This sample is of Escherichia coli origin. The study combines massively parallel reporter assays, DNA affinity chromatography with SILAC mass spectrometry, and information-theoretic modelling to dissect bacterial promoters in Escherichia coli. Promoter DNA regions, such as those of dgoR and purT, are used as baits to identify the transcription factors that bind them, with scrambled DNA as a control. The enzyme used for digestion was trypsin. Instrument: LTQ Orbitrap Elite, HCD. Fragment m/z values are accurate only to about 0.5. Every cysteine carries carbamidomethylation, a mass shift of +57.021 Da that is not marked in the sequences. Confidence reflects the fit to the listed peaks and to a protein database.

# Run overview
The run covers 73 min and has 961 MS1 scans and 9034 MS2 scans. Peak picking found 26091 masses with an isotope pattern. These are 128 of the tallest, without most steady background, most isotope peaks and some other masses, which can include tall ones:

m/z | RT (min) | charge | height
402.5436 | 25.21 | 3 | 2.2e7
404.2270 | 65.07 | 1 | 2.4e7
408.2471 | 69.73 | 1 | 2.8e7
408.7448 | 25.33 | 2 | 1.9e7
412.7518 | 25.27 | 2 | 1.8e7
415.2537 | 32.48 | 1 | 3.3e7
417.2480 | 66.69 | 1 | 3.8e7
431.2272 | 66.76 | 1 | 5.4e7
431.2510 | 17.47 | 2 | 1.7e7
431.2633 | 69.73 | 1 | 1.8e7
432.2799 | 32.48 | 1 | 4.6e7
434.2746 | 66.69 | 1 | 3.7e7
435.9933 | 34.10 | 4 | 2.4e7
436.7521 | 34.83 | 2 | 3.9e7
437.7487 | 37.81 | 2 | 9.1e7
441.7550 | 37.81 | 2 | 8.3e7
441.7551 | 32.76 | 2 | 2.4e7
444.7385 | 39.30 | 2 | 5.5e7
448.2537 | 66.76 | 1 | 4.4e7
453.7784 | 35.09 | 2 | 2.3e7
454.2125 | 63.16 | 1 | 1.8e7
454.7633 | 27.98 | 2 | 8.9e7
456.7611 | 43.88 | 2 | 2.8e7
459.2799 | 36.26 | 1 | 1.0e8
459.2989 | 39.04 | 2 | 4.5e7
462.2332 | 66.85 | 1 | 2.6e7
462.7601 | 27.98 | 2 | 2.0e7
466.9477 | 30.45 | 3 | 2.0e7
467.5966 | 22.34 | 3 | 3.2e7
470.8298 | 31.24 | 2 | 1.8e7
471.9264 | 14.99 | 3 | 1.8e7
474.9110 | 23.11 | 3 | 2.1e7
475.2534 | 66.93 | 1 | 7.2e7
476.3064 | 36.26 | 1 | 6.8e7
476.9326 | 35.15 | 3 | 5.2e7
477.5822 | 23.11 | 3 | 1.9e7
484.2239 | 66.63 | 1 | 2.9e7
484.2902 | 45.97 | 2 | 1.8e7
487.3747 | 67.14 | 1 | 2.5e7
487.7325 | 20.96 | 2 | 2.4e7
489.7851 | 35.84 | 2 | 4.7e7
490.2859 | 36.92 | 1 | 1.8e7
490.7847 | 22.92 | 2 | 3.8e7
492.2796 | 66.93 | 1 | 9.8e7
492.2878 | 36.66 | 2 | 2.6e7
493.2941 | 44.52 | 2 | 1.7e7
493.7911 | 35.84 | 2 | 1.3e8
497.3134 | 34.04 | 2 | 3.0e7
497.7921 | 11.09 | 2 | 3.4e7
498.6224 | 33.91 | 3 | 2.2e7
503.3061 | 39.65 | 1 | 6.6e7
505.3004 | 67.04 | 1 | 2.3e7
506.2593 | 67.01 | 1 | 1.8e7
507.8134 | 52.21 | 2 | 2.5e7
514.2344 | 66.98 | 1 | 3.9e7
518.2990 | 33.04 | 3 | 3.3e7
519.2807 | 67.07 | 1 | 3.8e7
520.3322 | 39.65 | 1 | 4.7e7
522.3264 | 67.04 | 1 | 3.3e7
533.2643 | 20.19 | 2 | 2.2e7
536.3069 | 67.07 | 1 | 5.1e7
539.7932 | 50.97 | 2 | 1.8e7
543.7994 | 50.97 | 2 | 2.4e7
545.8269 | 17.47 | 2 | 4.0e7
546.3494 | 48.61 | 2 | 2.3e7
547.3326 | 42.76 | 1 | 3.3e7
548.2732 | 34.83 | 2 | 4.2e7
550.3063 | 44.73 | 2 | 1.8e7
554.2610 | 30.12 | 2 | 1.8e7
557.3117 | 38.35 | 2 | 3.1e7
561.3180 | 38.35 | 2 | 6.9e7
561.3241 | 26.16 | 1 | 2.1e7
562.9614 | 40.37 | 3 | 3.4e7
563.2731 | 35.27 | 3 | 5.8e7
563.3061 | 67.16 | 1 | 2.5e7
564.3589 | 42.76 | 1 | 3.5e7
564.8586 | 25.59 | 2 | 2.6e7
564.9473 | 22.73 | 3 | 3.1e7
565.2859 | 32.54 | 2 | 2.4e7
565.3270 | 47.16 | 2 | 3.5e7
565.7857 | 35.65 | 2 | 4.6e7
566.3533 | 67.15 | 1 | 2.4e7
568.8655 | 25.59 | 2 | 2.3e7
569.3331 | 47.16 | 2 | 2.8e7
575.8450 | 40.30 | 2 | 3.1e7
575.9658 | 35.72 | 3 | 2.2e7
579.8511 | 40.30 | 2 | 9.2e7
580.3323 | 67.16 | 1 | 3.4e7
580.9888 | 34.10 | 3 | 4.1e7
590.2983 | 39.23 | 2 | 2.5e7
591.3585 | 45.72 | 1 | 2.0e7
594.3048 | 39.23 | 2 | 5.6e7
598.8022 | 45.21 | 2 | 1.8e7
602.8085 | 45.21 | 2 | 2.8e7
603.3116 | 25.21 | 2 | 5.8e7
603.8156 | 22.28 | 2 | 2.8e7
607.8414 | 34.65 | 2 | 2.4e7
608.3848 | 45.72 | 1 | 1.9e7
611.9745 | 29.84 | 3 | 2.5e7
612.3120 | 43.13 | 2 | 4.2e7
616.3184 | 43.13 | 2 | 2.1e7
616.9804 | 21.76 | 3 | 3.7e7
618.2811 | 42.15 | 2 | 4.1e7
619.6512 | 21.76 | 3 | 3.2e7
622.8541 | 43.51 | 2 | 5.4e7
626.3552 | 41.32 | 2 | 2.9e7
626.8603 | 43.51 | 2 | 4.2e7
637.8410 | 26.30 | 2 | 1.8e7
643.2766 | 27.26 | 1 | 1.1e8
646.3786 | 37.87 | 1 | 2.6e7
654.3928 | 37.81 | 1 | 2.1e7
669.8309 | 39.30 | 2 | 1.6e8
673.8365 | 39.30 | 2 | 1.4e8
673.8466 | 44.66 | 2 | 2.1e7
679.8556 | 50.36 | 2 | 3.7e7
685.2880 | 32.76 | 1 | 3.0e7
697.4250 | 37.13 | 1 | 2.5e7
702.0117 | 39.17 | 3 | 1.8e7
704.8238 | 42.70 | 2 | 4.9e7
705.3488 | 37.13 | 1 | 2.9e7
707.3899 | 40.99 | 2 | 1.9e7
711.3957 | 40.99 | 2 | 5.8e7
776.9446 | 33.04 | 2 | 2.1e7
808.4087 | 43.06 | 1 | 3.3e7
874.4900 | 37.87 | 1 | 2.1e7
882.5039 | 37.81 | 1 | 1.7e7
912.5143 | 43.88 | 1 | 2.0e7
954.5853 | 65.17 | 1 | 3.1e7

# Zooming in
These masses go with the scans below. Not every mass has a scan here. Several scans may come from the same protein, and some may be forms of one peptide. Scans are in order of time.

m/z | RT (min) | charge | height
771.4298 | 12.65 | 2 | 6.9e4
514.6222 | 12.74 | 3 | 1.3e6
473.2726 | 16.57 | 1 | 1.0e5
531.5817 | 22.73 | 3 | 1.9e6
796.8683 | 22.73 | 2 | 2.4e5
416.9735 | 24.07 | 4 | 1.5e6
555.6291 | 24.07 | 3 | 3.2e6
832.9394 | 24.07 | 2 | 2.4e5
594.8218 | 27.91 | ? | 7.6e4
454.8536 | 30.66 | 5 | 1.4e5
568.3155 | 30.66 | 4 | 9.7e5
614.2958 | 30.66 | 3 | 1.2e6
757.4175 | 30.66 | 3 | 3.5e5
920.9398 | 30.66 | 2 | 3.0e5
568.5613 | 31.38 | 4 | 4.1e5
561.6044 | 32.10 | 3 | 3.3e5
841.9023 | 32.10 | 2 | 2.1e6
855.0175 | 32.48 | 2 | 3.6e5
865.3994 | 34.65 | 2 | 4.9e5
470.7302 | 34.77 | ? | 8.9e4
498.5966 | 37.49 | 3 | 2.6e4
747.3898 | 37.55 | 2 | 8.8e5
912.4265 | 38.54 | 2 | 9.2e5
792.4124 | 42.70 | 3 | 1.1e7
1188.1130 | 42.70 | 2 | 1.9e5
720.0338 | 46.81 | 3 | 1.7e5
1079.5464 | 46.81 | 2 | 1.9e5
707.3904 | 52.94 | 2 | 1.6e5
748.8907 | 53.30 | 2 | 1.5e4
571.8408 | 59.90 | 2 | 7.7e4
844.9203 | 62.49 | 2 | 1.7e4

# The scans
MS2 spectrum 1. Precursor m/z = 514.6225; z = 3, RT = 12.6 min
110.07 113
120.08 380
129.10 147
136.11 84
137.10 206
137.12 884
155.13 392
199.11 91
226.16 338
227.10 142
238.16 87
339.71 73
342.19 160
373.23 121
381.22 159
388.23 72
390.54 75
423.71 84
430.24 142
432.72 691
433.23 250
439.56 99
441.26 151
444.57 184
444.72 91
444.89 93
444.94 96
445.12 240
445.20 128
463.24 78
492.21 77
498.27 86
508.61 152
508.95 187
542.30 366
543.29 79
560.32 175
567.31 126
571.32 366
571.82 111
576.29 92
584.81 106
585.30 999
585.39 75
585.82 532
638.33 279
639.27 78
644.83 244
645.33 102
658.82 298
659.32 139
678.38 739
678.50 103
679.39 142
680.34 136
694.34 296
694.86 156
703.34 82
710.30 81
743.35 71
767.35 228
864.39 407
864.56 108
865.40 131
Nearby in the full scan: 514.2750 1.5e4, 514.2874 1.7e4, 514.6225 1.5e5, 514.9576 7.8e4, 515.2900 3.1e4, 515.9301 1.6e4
Putative peptide: K[Label:13C(6)15N(2)]TASNGK[Label:13C(6)15N(2)]FYFNLK[Label:13C(6)15N(2)] - probable, 90%
Source protein: UPF0339 protein YegP (yegP, P76402)
Annotated peaks:
120.08  Imm-F
136.11  Imm-Y
137.12  y1-H2O
155.13  y1
238.16  b2
492.21  b5-H2O
508.95  p-H2O(3+)
567.31  b6
638.33  b11(2+)
694.34  b12(2+) or y12-H2O(2+)
703.34  b7 or y12(2+)

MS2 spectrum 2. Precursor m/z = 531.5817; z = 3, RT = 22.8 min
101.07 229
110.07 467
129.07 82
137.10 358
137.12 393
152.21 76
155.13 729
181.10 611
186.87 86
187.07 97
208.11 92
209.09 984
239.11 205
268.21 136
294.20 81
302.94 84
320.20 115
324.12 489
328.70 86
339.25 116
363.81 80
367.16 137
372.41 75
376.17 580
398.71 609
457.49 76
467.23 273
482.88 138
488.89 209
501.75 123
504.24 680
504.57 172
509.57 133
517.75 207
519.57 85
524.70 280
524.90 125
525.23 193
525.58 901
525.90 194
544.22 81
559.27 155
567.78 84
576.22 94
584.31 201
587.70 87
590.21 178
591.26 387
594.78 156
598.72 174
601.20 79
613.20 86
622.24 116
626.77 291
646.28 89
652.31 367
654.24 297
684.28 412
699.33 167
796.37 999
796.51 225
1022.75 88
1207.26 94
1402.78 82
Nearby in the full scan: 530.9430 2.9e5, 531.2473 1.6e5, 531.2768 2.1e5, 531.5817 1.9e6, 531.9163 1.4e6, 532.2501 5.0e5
Putative peptide: QPDAM[Oxidation]THPDGMQIK[Label:13C(6)15N(2)] - secure, 99%
Source protein: cAMP-activated global transcriptional regulator CRP (crp, P0ACK0)
Annotated peaks:
101.07  a1
110.07  Imm-H
137.12  y1-H2O
155.13  y1
208.11  b2-H2O
209.09  b2-NH3
268.21  y2
324.12  b3-NH3
398.71  y7(2+)
467.23  y8(2+)
488.89  y13(3+)
517.75  y9(2+)
524.70  b10-H2O(2+)
525.58  p-H2O(3+)
559.27  b5
584.31  y5
590.21  b11-H2O(2+)
591.26  y10(2+)
626.77  y11(2+)
654.24  b12-H2O(2+)
684.28  y12(2+)
699.33  y6
796.37  y7

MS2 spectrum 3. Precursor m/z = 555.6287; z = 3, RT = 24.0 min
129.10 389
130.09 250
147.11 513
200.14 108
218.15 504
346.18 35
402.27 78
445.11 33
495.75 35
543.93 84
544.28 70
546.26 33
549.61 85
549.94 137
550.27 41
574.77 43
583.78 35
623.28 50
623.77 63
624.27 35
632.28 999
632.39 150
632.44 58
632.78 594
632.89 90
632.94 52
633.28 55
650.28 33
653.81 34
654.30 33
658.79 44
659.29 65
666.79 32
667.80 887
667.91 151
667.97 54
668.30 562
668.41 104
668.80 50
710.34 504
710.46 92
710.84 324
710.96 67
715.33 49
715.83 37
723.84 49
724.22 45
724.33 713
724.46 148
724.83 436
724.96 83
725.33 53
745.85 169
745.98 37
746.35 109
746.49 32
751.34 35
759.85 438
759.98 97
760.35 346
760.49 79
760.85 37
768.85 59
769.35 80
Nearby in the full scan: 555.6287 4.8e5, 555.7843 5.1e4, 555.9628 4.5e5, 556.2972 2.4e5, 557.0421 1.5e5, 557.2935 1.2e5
Putative peptide: QSRYRLGETGDAIAK - secure, 99%
Source protein: Uncharacterized protein YqjD (yqjD, P64583)
Annotated peaks:
129.10  y1-H2O
147.11  y1
200.14  y2-H2O
218.15  y2
402.27  y4
495.75  b8(2+)
546.26  b9(2+)
549.94  p-H2O(3+)
574.77  b10(2+)
632.28  b11(2+)
667.80  b12(2+)
724.33  b13(2+)
759.85  b14(2+)
769.35  y14(2+)

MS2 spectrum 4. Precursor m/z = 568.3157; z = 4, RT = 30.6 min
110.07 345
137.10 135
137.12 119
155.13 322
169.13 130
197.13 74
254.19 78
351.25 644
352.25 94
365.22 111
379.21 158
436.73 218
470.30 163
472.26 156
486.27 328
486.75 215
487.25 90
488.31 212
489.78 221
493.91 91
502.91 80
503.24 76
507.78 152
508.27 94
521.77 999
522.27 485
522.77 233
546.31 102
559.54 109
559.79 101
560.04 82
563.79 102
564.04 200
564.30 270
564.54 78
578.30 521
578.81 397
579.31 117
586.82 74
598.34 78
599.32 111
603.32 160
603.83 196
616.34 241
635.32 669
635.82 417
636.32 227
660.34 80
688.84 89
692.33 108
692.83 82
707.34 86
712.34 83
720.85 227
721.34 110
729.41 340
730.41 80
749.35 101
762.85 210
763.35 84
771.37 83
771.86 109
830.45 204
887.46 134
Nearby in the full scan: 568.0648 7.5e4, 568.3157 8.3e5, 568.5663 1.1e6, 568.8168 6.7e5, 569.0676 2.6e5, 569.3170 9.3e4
Putative peptide: RFLSRLQYYVNTDQLVVR - secure, 99%
Source protein: CDP-diacylglycerol--serine O-phosphatidyltransferase PssA (pssA, P23830)
Annotated peaks:
365.22  y6(2+)
486.27  y4
522.27  y9(2+)
564.04  p-H2O(4+)
603.83  y10(2+)
660.34  b5
720.85  b11(2+)
729.41  y6
730.41  y6 iso1
749.35  y12(2+)
771.86  b12(2+)
830.45  y7

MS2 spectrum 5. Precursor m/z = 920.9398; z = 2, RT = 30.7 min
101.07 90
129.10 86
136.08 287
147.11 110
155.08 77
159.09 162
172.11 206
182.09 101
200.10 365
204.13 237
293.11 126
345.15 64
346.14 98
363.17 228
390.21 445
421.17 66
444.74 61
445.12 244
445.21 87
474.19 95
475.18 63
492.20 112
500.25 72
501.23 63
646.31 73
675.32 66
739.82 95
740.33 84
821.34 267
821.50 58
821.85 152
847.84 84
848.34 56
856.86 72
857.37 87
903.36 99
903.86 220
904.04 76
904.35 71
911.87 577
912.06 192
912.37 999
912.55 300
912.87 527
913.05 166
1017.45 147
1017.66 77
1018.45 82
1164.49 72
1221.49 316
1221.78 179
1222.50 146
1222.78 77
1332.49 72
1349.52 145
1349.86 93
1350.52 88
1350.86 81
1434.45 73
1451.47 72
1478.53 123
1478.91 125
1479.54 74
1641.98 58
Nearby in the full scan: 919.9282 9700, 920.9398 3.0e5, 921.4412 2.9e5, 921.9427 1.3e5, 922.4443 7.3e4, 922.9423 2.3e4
Putative peptide: QAYEQGFSQRGAQWGK - secure, 99%
Source protein: G/U mismatch-specific DNA glycosylase (mug, P0A9H1)
Annotated peaks:
101.07  a1
129.10  y1-H2O
136.08  Imm-Y
147.11  y1
159.09  Imm-W
172.11  a2
182.09  b2-H2O
200.10  b2
204.13  y2
345.15  b3-H2O
346.14  b3-NH3
363.17  b3
390.21  y3
474.19  b4-H2O
492.20  b4
646.31  y6
675.32  y12(2+)
739.82  y13(2+)
821.34  y14(2+)
847.84  b15(2+) or y15-H2O(2+)
857.37  y15(2+)
912.37  p-H2O(2+)
1017.45  y9
1164.49  y10
1221.49  y11
1332.49  y12-NH3
1349.52  y12
1434.45  b13-NH3
1451.47  b13
1478.91  y13
1641.98  y14

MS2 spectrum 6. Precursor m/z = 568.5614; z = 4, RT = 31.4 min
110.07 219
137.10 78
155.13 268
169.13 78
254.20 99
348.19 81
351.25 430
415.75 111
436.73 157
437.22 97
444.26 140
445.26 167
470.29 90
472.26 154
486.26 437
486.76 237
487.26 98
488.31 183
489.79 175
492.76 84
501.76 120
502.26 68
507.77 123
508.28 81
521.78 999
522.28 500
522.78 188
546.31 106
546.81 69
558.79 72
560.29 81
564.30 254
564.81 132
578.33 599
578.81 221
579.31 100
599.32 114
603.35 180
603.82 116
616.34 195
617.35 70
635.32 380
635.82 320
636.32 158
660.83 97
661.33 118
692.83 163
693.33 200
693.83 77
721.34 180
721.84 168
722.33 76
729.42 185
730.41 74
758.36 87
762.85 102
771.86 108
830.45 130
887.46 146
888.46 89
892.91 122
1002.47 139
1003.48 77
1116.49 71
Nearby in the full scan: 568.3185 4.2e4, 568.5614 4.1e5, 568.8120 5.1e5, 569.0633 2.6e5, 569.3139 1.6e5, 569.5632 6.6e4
Putative peptide: unknown

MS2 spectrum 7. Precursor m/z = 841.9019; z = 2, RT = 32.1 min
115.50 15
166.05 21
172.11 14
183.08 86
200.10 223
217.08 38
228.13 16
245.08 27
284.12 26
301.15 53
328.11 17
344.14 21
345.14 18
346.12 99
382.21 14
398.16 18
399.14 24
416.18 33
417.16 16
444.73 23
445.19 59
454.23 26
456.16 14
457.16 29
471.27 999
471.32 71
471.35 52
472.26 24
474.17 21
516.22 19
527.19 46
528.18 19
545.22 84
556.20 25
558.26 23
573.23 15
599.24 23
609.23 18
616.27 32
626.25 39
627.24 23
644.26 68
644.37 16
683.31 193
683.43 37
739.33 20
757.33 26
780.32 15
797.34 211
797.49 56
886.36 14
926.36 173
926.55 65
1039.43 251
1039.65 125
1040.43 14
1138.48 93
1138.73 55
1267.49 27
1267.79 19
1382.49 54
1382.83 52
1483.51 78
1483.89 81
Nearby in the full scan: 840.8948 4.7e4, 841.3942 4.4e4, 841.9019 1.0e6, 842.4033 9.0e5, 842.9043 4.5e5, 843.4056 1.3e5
Putative peptide: AQTDEVLENPDPRGAA - secure, 99%
Source protein: N5-carboxyaminoimidazole ribonucleotide mutase (purE, P0AG19)
Annotated peaks:
183.08  b2-NH3
200.10  b2
284.12  b3-NH3
301.15  b3
399.14  b4-NH3
416.18  b4
454.23  y5-NH3
471.27  y5
527.19  b5-H2O
545.22  b5
616.27  a6
626.25  b6-H2O
644.26  b6
683.31  y7
757.33  b7
797.34  y8
886.36  b8
926.36  y9
1039.43  y10
1138.48  y11
1267.49  y12
1382.49  y13
1483.89  y14

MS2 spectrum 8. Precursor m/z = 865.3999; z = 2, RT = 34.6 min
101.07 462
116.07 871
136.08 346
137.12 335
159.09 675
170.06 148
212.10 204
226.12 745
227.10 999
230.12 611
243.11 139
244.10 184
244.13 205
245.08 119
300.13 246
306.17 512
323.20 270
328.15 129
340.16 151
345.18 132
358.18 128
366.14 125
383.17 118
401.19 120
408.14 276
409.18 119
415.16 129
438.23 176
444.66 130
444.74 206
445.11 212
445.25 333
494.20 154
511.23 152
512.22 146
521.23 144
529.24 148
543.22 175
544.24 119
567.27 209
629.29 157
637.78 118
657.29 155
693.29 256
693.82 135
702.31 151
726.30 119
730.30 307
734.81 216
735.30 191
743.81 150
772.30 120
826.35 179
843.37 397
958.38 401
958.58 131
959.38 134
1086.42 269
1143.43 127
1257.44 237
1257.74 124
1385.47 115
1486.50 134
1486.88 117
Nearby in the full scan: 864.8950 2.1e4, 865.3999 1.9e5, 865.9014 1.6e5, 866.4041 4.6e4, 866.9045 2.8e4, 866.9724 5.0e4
Putative peptide: WK[Label:13C(6)15N(2)]DEYLDQGNQTQP - secure, 99%
Source protein: Protein YrdA (yrdA, P0A9W9)
Annotated peaks:
116.07  y1
136.08  Imm-Y
226.12  y2-H2O
227.10  y2-NH3
244.13  y2
306.17  b2-NH3
323.20  b2
328.15  y3-NH3
345.18  y3
438.23  b3
567.27  b4
629.29  b10(2+)
693.29  b11(2+)
702.31  a5
730.30  b5
743.81  b12(2+)
772.30  y7
826.35  b6-NH3
843.37  b6
958.38  b7
1086.42  b8
1143.43  b9
1257.44  b10
1385.47  b11
1486.50  b12

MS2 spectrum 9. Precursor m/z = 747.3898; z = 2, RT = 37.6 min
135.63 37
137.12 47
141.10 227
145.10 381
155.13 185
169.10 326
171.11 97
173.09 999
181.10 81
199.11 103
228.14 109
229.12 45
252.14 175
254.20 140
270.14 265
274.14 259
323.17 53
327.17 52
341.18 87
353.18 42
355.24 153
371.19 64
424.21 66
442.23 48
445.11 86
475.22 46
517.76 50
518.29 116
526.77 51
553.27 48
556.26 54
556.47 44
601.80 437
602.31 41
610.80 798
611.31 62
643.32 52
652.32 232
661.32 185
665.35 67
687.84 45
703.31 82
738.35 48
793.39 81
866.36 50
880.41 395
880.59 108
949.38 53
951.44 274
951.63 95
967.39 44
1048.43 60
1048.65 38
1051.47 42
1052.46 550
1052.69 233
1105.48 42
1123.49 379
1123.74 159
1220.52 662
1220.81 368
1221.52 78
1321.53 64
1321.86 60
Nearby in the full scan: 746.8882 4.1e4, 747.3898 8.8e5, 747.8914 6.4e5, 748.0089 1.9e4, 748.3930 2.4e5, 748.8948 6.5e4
Putative peptide: GLPSPDAQNATAPVR - probable, 90%
Source protein: Large polyvalent protein-associated domain-containing protein (Z1495, Q8X470)
Annotated peaks:
171.11  b2
274.14  y2
327.17  a4
353.18  y3-H2O
355.24  b4
371.19  y3
442.23  y4
880.41  b9
951.44  b10
1052.46  b11
1105.48  b12-H2O
1123.49  b12
1220.52  b13

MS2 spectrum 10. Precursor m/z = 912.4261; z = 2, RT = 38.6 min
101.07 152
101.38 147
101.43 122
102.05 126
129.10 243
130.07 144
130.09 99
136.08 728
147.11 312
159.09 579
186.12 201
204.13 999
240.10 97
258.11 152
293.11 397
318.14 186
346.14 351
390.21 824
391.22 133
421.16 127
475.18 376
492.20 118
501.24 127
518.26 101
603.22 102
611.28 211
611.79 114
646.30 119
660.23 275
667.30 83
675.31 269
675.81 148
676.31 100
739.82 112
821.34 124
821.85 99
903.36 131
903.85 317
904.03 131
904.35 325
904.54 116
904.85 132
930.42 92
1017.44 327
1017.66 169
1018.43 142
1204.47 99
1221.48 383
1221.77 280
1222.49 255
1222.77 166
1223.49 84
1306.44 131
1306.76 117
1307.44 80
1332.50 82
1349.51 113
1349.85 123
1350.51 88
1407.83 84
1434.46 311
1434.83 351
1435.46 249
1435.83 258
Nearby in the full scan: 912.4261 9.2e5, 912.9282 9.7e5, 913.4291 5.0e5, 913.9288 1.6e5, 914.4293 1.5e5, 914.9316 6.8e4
Compared with scan 5, the neutral mass is about 17.03 Da lighter. The peaks in common include scan 5's y3, y6, y9, y11, y12, y12(2+), y13(2+) and y14(2+). Shifted by that mass: that scan's b3 to 346.14, b4 to 475.18, b13 to 1434.83.
Putative peptide: [Gln->pyro-Glu]-QAYEQGFSQRGAQWGK - secure, 99%
Source protein: G/U mismatch-specific DNA glycosylase (mug, P0A9H1)
Annotated peaks:
129.10  y1-H2O
136.08  Imm-Y
147.11  y1
159.09  Imm-W
186.12  y2-H2O
204.13  y2
318.14  a3
346.14  b3
390.21  y3
391.22  y3 iso1
475.18  b4
501.24  y4-NH3
518.26  y4
603.22  b5
611.28  y11(2+)
646.30  y6
660.23  b6
675.31  y12(2+)
739.82  y13(2+)
821.34  y14(2+)
903.85  p-H2O(2+)
904.35  p-NH3(2+)
930.42  y8
1017.44  y9
1221.48  y11
1306.44  b12
1349.85  y12
1434.83  b13

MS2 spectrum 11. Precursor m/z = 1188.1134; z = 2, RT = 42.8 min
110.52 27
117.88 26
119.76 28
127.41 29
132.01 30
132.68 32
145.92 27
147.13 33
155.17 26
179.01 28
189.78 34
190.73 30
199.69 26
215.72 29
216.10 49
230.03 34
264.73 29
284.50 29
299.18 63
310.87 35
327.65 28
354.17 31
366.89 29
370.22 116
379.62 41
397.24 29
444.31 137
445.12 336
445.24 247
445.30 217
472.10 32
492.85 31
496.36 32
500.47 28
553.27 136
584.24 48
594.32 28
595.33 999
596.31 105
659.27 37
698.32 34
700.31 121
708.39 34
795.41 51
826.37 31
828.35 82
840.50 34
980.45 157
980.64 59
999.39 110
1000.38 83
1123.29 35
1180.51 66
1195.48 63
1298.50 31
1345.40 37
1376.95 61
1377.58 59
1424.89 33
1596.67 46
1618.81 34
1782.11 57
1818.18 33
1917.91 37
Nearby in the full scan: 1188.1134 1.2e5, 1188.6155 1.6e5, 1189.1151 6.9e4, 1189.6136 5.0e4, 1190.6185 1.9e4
Putative peptide: SQTVHFQGNPVTVANSIPQAGSK[Label:13C(6)15N(2)] - secure, 99%
Source protein: Thiol peroxidase (tpx, P0A864)
Annotated peaks:
155.17  y1
216.10  b2
370.22  y4
553.27  b5
595.33  y6
596.31  y6 iso1
698.32  b13(2+)
700.31  b6
708.39  y7
795.41  y8
828.35  b7
980.45  y10
999.39  b9
1000.38  b9 iso1
1180.51  y12
1195.48  b11
1377.58  b13-H2O

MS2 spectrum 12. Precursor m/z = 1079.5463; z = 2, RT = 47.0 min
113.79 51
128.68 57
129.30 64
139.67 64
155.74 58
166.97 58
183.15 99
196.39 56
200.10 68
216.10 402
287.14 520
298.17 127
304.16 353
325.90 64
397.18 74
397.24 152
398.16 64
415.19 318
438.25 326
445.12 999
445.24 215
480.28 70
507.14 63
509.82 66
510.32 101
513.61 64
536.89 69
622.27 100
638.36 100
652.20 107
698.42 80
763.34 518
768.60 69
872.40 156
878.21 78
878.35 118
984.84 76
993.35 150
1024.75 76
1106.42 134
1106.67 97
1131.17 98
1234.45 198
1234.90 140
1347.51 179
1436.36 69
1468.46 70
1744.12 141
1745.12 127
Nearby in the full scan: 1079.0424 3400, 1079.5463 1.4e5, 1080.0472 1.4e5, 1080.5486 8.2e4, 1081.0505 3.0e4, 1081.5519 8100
Putative peptide: TNAQPISVIQIDDPNNPGEK[Label:13C(6)15N(2)] - secure, 99%
Source protein: Uncharacterized protein YebY (yebY, P64506)
Annotated peaks:
216.10  b2
287.14  b3
397.24  b4-H2O
415.19  b4
438.25  y4
763.34  y7
872.40  y16(2+)
878.35  y8
993.35  y9
1106.42  y10
1234.45  y11
1347.51  y12
1744.12  y16
1745.12  y16 iso1

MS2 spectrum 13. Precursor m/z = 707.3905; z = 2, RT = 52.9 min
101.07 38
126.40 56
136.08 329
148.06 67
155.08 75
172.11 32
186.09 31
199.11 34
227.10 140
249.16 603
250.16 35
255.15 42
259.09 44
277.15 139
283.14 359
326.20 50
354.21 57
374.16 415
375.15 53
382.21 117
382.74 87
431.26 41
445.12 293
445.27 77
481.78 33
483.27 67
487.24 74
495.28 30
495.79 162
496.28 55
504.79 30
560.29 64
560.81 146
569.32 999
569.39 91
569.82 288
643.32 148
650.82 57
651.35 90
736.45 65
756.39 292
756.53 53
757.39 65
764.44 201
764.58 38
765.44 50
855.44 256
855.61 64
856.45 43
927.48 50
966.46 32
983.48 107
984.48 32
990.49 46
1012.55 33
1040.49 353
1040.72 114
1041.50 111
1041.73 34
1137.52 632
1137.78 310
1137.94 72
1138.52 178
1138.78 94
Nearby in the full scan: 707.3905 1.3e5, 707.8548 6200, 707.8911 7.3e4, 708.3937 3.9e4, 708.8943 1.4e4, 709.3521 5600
Putative peptide: IYPGQVLRIPEE - secure, 99%
Source protein: Potassium binding protein Kbp (kbp, P0ADE6)
Annotated peaks:
136.08  Imm-Y
148.06  y1
249.16  a2
277.15  b2 or y2
374.16  y3 or b3
431.26  b4
487.24  y4
569.32  y10(2+) or b10(2+)
643.32  y5
650.82  y11(2+)
756.39  y6
855.44  y7
927.48  b8
966.46  y8-NH3
983.48  y8
984.48  y8 iso1
1012.55  a9
1040.49  y9
1137.52  y10

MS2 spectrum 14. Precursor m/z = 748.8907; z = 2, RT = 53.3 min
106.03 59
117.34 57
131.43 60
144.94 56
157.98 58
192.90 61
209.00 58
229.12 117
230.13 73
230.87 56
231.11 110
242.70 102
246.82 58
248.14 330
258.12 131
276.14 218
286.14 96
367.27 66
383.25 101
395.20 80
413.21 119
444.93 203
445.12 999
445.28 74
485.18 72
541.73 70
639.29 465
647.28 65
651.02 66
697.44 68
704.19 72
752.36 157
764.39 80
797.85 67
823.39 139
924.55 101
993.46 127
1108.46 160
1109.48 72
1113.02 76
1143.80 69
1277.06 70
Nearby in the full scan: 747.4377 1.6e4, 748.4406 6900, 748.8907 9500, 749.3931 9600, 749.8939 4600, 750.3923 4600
Putative peptide: QFIDGLALPEEEK[Label:13C(6)15N(2)] - secure, 99%
Source protein: Adenylosuccinate lyase (purB, P0AB89)
Annotated peaks:
248.14  a2
258.12  b2-H2O
276.14  b2
395.20  y3-H2O
413.21  y3
639.29  y5
752.36  y6
823.39  y7
993.46  y9
1108.46  y10
1109.48  y10 iso1

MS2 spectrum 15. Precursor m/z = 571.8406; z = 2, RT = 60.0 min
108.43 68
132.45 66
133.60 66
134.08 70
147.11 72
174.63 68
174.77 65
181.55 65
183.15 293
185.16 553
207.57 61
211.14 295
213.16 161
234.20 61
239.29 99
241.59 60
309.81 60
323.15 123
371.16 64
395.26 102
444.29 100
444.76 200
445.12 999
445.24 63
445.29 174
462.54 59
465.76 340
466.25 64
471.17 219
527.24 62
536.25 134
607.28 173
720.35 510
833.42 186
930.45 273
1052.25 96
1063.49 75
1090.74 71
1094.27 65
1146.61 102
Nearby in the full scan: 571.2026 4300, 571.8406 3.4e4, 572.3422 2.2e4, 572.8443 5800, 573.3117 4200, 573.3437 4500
Putative peptide: IVPLIAYMSK[Label:13C(6)15N(2)] - secure, 99%
Source protein: Oxaloacetate tautomerase YcgM (ycgM, P76004)
Annotated peaks:
185.16  a2
213.16  b2
395.26  a4
465.76  y8(2+)
536.25  y4
607.28  y5
720.35  y6
833.42  y7
930.45  y8

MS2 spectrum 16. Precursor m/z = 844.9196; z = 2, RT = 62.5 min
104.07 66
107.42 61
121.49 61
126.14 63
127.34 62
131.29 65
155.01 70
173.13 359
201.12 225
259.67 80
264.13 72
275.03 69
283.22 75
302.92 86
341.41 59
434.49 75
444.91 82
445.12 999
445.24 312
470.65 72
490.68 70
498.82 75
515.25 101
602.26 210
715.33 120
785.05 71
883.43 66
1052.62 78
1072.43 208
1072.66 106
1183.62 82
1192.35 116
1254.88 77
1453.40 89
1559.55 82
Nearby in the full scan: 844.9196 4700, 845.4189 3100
Putative peptide: SLSDTLEEVLSSSGEK[Label:13C(6)15N(2)] - probable, 90%
Source protein: Uncharacterized protein YqjD (yqjD, P64583)
Annotated peaks:
155.01  y1
173.13  a2
201.12  b2
515.25  y5
602.26  y6
715.33  y7
1072.43  y10

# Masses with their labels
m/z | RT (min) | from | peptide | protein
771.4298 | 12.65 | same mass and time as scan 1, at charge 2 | K[Label:13C(6)15N(2)]TASNGK[Label:13C(6)15N(2)]FYFNLK[Label:13C(6)15N(2)] | yegP
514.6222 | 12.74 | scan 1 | K[Label:13C(6)15N(2)]TASNGK[Label:13C(6)15N(2)]FYFNLK[Label:13C(6)15N(2)] | yegP
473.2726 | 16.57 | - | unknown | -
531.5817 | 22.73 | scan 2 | QPDAM[Oxidation]THPDGMQIK[Label:13C(6)15N(2)] | crp
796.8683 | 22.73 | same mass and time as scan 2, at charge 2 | QPDAM[Oxidation]THPDGMQIK[Label:13C(6)15N(2)] | crp
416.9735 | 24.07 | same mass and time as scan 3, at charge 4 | QSRYRLGETGDAIAK | yqjD
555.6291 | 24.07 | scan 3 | QSRYRLGETGDAIAK | yqjD
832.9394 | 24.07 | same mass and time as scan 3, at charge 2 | QSRYRLGETGDAIAK | yqjD
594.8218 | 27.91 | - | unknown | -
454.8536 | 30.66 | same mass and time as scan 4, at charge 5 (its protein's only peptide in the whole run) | RFLSRLQYYVNTDQLVVR | pssA (rests on one peptide)
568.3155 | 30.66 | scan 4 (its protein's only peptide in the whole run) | RFLSRLQYYVNTDQLVVR | pssA (rests on one peptide)
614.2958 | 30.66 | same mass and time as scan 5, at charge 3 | QAYEQGFSQRGAQWGK | mug
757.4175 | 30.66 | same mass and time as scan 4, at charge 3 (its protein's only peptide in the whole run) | RFLSRLQYYVNTDQLVVR | pssA (rests on one peptide)
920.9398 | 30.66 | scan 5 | QAYEQGFSQRGAQWGK | mug
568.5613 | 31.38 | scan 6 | unknown | -
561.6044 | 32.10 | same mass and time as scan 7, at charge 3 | AQTDEVLENPDPRGAA | purE
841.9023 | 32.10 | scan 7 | AQTDEVLENPDPRGAA | purE
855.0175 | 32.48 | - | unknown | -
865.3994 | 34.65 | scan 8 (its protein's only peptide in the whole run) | WK[Label:13C(6)15N(2)]DEYLDQGNQTQP | yrdA (rests on one peptide)
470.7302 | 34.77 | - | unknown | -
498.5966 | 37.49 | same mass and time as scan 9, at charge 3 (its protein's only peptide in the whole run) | GLPSPDAQNATAPVR | Large polyvalent protein-associated domain-containing protein (Q8X470) (rests on one peptide)
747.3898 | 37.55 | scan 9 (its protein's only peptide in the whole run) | GLPSPDAQNATAPVR | Large polyvalent protein-associated domain-containing protein (Q8X470) (rests on one peptide)
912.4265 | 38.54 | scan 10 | [Gln->pyro-Glu]-QAYEQGFSQRGAQWGK | mug
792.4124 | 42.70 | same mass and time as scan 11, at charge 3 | SQTVHFQGNPVTVANSIPQAGSK[Label:13C(6)15N(2)] | tpx
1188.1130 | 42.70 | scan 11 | SQTVHFQGNPVTVANSIPQAGSK[Label:13C(6)15N(2)] | tpx
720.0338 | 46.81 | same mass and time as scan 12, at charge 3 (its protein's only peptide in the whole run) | TNAQPISVIQIDDPNNPGEK[Label:13C(6)15N(2)] | yebY (rests on one peptide)
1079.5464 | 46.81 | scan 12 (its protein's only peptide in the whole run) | TNAQPISVIQIDDPNNPGEK[Label:13C(6)15N(2)] | yebY (rests on one peptide)
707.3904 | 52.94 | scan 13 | IYPGQVLRIPEE | kbp
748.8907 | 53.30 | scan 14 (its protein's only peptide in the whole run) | QFIDGLALPEEEK[Label:13C(6)15N(2)] | purB (rests on one peptide)
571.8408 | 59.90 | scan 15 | IVPLIAYMSK[Label:13C(6)15N(2)] | ycgM
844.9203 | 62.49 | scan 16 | SLSDTLEEVLSSSGEK[Label:13C(6)15N(2)] | yqjD

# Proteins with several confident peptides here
- Scans 3 and 16: 2 peptides of Uncharacterized protein YqjD (yqjD, P64583). These scans cover residues 16-31 and 49-63 of its 101 residues.